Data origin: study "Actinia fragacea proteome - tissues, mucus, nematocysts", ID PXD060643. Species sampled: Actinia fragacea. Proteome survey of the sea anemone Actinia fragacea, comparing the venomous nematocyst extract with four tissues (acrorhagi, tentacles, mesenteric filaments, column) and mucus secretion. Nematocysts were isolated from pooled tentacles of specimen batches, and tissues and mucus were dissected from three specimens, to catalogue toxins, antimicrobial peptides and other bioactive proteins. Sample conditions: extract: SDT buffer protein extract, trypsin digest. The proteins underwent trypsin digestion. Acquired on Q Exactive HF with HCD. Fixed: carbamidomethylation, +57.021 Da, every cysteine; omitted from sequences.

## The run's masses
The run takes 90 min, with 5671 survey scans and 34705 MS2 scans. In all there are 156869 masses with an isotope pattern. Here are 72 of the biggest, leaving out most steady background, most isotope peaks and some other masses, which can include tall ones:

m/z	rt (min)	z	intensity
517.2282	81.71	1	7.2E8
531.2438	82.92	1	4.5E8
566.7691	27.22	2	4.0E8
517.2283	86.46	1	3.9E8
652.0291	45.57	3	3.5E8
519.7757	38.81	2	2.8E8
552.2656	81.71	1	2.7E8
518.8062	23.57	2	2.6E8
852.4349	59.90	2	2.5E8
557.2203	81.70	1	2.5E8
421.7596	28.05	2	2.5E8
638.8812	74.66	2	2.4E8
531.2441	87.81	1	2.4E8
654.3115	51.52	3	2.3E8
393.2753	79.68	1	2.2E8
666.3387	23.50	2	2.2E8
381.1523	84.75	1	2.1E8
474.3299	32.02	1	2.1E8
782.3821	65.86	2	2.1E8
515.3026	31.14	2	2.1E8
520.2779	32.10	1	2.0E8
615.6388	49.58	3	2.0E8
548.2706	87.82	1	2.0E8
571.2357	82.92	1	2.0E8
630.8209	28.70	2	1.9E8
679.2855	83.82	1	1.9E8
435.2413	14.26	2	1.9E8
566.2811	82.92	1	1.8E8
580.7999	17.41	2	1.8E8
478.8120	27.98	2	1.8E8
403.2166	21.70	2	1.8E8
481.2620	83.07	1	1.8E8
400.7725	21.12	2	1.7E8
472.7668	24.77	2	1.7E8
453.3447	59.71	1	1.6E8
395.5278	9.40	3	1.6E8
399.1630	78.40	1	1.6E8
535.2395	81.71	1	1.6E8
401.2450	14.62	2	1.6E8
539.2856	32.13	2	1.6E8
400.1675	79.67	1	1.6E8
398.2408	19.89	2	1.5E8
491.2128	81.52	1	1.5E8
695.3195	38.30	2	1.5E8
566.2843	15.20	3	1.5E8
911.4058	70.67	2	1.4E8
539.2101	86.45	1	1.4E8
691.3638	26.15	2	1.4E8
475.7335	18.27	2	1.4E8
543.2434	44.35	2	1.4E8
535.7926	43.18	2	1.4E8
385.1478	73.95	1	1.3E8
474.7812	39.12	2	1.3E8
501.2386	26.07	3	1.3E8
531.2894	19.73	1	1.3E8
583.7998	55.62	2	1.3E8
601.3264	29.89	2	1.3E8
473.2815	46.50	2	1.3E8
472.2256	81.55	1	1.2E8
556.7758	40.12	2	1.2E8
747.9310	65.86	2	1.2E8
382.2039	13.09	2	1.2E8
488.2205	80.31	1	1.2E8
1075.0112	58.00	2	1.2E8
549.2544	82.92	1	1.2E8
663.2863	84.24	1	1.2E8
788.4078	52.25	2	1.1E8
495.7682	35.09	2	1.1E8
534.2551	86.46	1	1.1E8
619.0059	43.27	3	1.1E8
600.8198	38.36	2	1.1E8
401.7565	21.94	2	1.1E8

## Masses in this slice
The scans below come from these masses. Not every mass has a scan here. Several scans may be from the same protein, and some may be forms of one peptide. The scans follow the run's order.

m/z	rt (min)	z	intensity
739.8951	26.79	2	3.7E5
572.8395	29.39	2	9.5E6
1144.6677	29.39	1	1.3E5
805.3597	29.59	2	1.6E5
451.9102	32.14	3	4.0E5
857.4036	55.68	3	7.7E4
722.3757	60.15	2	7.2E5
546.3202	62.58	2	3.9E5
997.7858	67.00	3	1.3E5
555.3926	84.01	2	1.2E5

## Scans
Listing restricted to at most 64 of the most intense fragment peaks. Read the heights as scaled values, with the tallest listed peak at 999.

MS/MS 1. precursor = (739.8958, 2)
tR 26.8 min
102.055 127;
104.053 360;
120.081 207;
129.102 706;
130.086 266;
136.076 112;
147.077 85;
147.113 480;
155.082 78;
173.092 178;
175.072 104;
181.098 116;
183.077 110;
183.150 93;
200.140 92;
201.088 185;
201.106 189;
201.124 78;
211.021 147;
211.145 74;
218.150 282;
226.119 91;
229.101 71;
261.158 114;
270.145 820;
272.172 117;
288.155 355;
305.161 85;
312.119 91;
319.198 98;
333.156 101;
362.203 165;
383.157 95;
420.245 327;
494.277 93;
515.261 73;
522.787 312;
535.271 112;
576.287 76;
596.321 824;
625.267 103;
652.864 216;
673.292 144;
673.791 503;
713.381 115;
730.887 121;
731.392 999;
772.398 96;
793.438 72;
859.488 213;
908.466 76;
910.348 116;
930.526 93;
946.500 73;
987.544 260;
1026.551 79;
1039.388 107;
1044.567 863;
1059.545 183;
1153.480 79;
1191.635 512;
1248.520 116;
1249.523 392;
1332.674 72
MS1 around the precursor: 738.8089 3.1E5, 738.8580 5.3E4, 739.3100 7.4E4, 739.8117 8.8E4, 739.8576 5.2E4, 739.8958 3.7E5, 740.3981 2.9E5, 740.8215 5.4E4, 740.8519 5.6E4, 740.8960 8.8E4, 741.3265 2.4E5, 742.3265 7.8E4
Fragment ions: [(147.113, "y1"), (218.150, "y2"), (319.198, "y3"), (420.245, "y4"), (535.271, "y5"), (731.392, "y7"), (859.488, "y8"), (930.526, "y9"), (987.544, "y10"), (494.277, "y10^2"), (1044.567, "y11"), (522.787, "y11^2"), (1191.635, "y12"), (596.321, "y12^2"), (652.864, "y13^2"), (175.072, "b2"), (288.155, "b3"), (1059.545, "b11"), (1332.674, "b14"), (129.102, "y1-18"), (130.086, "y1-17"), (200.140, "y2-18"), (201.124, "y2-17"), (713.381, "y7-18"), (1026.551, "y11-18"), (270.145, "b3-18"), (147.077, "a2"), (730.887, "prec-18^2"), (155.082, "internal-TA-18"), (173.092, "internal-TA"), (261.158, "internal-IF"), (333.156, "internal-FGGA"), (120.081, "imm. F")]
Call: SSIFGGAKPVDTTAK [99%]
Source protein: Eukaryotic translation initiation factor 4B-like isoform X1 (LOC116299322, A0A6P8I5I8, Actinia tenebrosa)

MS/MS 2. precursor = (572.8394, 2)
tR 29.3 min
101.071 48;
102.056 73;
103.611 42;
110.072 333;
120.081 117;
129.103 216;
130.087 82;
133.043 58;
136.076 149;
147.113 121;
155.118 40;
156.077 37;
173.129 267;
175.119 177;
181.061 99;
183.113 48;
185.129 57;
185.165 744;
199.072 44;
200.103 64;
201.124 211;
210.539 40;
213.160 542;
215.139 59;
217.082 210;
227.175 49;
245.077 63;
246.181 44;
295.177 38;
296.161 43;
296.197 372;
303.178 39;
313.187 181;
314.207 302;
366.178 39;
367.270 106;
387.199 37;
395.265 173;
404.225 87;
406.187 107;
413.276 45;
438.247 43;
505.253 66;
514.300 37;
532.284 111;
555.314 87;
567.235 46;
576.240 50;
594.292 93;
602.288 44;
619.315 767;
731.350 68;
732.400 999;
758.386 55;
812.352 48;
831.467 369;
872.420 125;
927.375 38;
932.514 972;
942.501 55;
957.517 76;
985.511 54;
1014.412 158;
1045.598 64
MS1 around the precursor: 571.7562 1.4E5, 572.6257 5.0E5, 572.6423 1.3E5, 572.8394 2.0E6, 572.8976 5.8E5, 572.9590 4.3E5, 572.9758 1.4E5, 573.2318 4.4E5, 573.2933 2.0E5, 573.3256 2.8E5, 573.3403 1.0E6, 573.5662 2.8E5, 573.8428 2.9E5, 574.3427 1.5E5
Fragment ions: [(175.119, "y1"), (303.178, "y2"), (404.225, "y3"), (532.284, "y4"), (619.315, "y5"), (732.400, "y6"), (831.467, "y7"), (932.514, "y8"), (1045.598, "y9"), (213.160, "b2"), (314.207, "b3"), (413.276, "b4"), (387.199, "y3-17"), (602.288, "y5-17"), (514.300, "y9-18^2"), (296.197, "b3-18"), (395.265, "b4-18"), (185.165, "a2"), (173.129, "internal-TV-28"), (183.113, "internal-TV-18"), (201.124, "internal-TV"), (215.139, "internal-LT"), (101.071, "imm. Q")]
Call: VLTVISQTQR [99%]
Source protein: Large ribosomal subunit protein uL29 (LOC116294964, A0A6P8I0W4, Actinia tenebrosa)
Probably mixed in: DEGTYHSDCFVCAR/3 at m/z 572.90, with b2 245.077, y3 406.187, y4 505.253, y6 812.352, y7 927.375, y8 1014.412

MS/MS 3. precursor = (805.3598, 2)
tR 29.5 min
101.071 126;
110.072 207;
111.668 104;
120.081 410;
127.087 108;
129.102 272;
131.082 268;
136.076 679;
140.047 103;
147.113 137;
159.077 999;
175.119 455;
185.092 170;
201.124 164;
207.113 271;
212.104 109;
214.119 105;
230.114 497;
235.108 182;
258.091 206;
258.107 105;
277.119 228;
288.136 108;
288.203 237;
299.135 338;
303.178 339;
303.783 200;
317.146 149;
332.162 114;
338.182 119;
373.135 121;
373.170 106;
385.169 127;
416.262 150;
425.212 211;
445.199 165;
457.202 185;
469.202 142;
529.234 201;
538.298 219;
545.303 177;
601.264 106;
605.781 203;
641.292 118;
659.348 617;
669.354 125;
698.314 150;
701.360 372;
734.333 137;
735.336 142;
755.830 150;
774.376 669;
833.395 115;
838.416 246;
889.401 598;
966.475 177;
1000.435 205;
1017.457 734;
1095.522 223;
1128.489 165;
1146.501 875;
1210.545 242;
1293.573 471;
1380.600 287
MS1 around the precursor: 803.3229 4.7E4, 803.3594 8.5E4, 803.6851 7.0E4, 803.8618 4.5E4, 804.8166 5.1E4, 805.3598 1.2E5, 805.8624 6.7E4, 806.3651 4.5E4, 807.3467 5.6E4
Fragment ions: [(175.119, "y1"), (338.182, "y2"), (425.212, "y3"), (538.298, "y4"), (701.360, "y5"), (838.416, "y6"), (966.475, "y7"), (1095.522, "y8"), (1210.545, "y9"), (605.781, "y9^2"), (641.292, "y10^2"), (698.314, "y11^2"), (755.830, "y12^2"), (373.135, "internal-DEQ"), (101.071, "imm. Q"), (110.072, "imm. H"), (136.076, "imm. Y")]
Call: VDNADEQHYLSYR [90%]
Source protein: Uncharacterized protein LOC116296722 (LOC116296722, A0A6P8HZ03, Actinia tenebrosa)

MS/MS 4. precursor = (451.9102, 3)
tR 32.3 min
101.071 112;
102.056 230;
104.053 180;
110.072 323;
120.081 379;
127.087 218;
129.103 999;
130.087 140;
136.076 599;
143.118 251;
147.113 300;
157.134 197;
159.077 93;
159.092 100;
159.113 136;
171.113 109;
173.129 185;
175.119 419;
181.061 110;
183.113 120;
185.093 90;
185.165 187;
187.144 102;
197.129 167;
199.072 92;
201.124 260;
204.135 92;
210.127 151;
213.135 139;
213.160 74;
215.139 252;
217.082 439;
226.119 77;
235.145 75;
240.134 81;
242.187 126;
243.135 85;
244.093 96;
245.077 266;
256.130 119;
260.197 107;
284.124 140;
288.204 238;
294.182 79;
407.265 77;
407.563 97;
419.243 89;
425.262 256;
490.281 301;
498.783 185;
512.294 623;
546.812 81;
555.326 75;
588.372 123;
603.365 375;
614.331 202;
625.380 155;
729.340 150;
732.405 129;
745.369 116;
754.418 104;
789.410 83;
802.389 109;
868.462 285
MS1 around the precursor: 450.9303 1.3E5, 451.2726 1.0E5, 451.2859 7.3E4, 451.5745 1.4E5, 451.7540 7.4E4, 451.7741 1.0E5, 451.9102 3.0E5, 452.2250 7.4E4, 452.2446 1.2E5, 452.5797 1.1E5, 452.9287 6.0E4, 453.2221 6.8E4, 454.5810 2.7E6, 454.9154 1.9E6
Fragment ions: [(175.119, "y1"), (288.204, "y2"), (425.262, "y3"), (213.135, "y3^2"), (512.294, "y4"), (625.380, "y5"), (754.418, "y6"), (868.462, "y7"), (498.783, "y8^2"), (555.326, "y9^2"), (245.077, "b2"), (729.340, "b6"), (546.812, "y9-17^2"), (217.082, "a2"), (102.056, "imm. E"), (110.072, "imm. H")]
Call: DELKNELSHLR [99%]
Source protein: Large ribosomal subunit protein uL29 (LOC116294964, A0A6P8I0W4, Actinia tenebrosa)

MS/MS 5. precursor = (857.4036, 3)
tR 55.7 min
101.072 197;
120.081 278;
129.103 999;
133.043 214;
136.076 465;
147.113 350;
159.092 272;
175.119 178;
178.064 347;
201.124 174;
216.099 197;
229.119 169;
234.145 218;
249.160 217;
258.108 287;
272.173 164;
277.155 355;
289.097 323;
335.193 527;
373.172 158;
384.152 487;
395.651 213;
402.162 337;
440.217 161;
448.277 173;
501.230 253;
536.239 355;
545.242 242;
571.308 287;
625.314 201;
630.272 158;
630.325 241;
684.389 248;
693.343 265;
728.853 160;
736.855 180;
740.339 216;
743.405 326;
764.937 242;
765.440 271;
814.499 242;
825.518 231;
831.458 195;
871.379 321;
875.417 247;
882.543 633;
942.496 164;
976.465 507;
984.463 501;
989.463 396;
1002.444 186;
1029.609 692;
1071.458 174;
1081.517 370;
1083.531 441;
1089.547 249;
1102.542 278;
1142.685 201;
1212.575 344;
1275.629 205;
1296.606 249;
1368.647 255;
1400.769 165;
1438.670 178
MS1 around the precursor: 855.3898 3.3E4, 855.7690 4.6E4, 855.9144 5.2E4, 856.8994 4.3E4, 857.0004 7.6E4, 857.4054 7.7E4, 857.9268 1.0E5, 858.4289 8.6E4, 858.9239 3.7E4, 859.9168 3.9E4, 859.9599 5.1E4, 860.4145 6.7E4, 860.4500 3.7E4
Fragment ions: [(147.113, "y1"), (234.145, "y2"), (335.193, "y3"), (448.277, "y4"), (1081.517, "y9"), (1296.606, "y11"), (289.097, "b2"), (395.651, "b7^2"), (1002.444, "b9"), (545.242, "b10^2"), (129.103, "y1-18"), (159.092, "y3-18^2"), (536.239, "b10-18^2"), (133.043, "a1"), (402.162, "internal-ASQD"), (101.072, "imm. Q"), (120.081, "imm. F"), (136.076, "imm. Y")]
Call: CQSYGGHLVSIASQDEQNFITSK isolated at M+1 [85%] / another sequence or form [15%]
Source protein: Uncharacterized protein LOC116296722 (LOC116296722, A0A6P8HZ03, Actinia tenebrosa)

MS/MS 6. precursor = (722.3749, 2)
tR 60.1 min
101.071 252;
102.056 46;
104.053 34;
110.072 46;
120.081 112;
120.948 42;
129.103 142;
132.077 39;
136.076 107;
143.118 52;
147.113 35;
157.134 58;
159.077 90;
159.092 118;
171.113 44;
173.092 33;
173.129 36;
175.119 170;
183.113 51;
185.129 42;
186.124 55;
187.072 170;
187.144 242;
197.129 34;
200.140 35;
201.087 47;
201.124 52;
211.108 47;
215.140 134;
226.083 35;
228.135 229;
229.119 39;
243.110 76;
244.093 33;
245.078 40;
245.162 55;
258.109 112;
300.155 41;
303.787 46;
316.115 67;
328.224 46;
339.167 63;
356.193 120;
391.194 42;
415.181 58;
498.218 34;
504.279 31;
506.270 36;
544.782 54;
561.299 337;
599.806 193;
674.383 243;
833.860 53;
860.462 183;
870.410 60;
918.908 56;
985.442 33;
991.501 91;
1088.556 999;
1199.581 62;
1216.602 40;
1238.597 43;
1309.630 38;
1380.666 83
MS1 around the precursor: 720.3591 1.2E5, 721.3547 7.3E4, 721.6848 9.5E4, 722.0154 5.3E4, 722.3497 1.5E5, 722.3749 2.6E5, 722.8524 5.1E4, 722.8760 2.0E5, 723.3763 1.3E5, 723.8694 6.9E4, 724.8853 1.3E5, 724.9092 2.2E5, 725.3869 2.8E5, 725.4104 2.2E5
Fragment ions: [(175.119, "y1"), (391.194, "y3"), (504.279, "y4"), (561.299, "y5"), (674.383, "y6"), (860.462, "y7"), (991.501, "y8"), (1088.556, "y9"), (544.782, "y9^2"), (228.135, "b2"), (356.193, "b3"), (1199.581, "y10-17"), (599.806, "y10-18^2"), (211.108, "b2-17"), (339.167, "b3-17"), (200.140, "a2"), (143.118, "internal-IG-28"), (171.113, "internal-IG"), (187.144, "internal-LT-28"), (197.129, "internal-LT-18"), (215.140, "internal-LT"), (243.110, "internal-NQ"), (415.181, "internal-PMW"), (101.071, "imm. Q"), (104.053, "imm. M"), (159.092, "imm. W")]
Call: LNQPMWIGLTDR [99%]
Source protein: Uncharacterized protein LOC116296722 (LOC116296722, A0A6P8HZ03, Actinia tenebrosa)

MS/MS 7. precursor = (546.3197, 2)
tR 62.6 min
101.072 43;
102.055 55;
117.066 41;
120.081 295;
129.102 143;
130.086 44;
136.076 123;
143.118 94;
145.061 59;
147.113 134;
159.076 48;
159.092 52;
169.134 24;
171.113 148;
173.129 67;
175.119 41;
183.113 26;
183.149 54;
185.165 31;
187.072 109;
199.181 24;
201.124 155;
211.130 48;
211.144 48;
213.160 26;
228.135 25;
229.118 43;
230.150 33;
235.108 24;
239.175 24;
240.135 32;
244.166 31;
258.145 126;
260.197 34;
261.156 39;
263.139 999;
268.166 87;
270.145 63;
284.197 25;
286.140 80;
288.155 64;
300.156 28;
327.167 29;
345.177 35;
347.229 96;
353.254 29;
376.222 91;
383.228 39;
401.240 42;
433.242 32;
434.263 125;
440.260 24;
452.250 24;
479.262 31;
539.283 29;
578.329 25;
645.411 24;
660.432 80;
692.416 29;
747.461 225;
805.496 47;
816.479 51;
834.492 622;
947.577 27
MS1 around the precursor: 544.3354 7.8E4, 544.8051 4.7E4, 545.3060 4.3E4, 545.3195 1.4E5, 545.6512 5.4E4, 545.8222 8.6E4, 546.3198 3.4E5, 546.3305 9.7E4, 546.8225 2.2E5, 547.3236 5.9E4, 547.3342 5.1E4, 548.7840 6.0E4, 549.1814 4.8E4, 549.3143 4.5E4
Fragment ions: [(147.113, "y1"), (260.197, "y2"), (347.229, "y3"), (434.263, "y4"), (660.432, "y6"), (747.461, "y7"), (834.492, "y8"), (947.577, "y9"), (145.061, "b2"), (258.145, "b3"), (345.177, "b4"), (129.102, "y1-18"), (130.086, "y1-17"), (816.479, "y8-18"), (240.135, "b3-18"), (327.167, "b4-18"), (117.066, "a2"), (230.150, "a3"), (270.145, "internal-ISS-18"), (288.155, "internal-ISS"), (401.240, "internal-ISSL")]
Call: SGISSLLSSLK [99%]
Source protein: Small ribosomal subunit protein mS31 (LOC116293650, A0A6P8HKR0, Actinia tenebrosa)

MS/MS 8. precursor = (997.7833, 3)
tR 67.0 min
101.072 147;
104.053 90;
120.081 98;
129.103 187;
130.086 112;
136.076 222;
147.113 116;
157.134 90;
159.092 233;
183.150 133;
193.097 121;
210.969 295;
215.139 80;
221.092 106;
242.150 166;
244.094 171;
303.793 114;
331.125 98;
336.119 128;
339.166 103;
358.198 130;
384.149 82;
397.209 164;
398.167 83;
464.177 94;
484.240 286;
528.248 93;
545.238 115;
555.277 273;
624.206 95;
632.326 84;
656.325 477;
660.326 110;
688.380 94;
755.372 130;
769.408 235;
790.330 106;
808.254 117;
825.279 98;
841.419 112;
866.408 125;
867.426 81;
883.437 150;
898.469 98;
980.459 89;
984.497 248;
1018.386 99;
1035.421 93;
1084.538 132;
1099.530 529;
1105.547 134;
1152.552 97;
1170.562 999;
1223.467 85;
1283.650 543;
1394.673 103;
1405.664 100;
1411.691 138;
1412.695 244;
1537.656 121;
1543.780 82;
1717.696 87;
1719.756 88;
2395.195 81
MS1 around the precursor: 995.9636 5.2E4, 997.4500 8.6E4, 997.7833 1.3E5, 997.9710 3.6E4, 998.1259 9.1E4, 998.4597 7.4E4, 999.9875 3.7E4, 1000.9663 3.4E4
Fragment ions: [(147.113, "y1"), (397.209, "y3"), (484.240, "y4"), (555.277, "y5"), (656.325, "y6"), (769.408, "y7"), (984.497, "y9"), (1099.530, "y10"), (1170.562, "y11"), (1283.650, "y12"), (1412.695, "y13"), (221.092, "b2"), (336.119, "b3"), (464.177, "b4"), (624.206, "b5"), (825.279, "b7"), (1035.421, "b9"), (1223.467, "b11"), (129.103, "y1-18"), (130.086, "y1-17"), (1152.552, "y11-18"), (1394.673, "y13-18"), (808.254, "b7-17"), (1018.386, "b9-17"), (193.097, "a2"), (215.139, "internal-IT"), (242.150, "internal-QI"), (244.094, "internal-DQ"), (331.125, "internal-DSQ"), (528.248, "internal-PLGME"), (101.072, "imm. Q"), (104.053, "imm. M"), (136.076, "imm. Y")]
Call: GYDQCNSPLGMENLQ(deam)IADSQITASSYK [50%] / GYDQCNSPLGMENLQIADSQITASSYK isolated at M+1 [25%] / GYDQCNSPLGMEN(deam)LQIADSQITASSYK [15%]
A deamidated peptide is hard to tell from a heavier isotope of the unmodified one.
Source protein: Uncharacterized protein LOC116296722 (LOC116296722, A0A6P8HZ03, Actinia tenebrosa)

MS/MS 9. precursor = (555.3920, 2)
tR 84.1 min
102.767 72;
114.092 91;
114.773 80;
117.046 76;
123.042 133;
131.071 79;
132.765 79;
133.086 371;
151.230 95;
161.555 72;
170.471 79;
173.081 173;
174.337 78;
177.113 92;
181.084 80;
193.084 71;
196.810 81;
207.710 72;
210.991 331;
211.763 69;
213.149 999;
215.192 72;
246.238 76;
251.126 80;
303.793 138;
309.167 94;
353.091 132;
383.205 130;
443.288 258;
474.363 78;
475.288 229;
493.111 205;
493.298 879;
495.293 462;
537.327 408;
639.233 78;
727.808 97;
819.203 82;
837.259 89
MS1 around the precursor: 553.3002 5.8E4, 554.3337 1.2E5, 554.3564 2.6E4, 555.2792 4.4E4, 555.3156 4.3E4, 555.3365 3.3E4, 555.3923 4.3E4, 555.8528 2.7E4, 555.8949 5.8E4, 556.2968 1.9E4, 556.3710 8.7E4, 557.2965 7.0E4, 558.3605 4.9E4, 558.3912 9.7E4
Fragment ions: none made
Call: not identified

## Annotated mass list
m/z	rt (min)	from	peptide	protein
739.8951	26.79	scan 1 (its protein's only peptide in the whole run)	SSIFGGAKPVDTTAK	Eukaryotic translation initiation factor 4B-like isoform X1 (A0A6P8I5I8) (rests on one peptide)
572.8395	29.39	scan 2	VLTVISQTQR	Large ribosomal subunit protein uL29 (A0A6P8I0W4)
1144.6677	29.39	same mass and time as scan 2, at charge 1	VLTVISQTQR	Large ribosomal subunit protein uL29 (A0A6P8I0W4)
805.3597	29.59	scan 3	VDNADEQHYLSYR	Uncharacterized protein LOC116296722 (A0A6P8HZ03)
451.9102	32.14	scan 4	DELKNELSHLR	Large ribosomal subunit protein uL29 (A0A6P8I0W4)
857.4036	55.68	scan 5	CQSYGGHLVSIASQDEQNFITSK isolated at M+1	Uncharacterized protein LOC116296722 (A0A6P8HZ03)
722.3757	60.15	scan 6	LNQPMWIGLTDR	Uncharacterized protein LOC116296722 (A0A6P8HZ03)
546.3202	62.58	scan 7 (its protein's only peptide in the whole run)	SGISSLLSSLK	Small ribosomal subunit protein mS31 (A0A6P8HKR0) (rests on one peptide)
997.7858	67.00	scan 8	GYDQCNSPLGMENLQ(deam)IADSQITASSYK (uncertain)	Uncharacterized protein LOC116296722 (A0A6P8HZ03)
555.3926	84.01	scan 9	unknown	-

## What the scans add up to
- Scans 2 and 4: 2 peptides of Large ribosomal subunit protein uL29 (LOC116294964, A0A6P8I0W4, Actinia tenebrosa). These scans cover residues 22-32 and 57-66 of its 123 residues.
- Scans 3, 5, 6 and 8: 4 peptides of Uncharacterized protein LOC116296722 (LOC116296722, A0A6P8HZ03, Actinia tenebrosa). These scans cover residues 58-80, 216-228, 232-243 and 446-472 of its 2756 residues.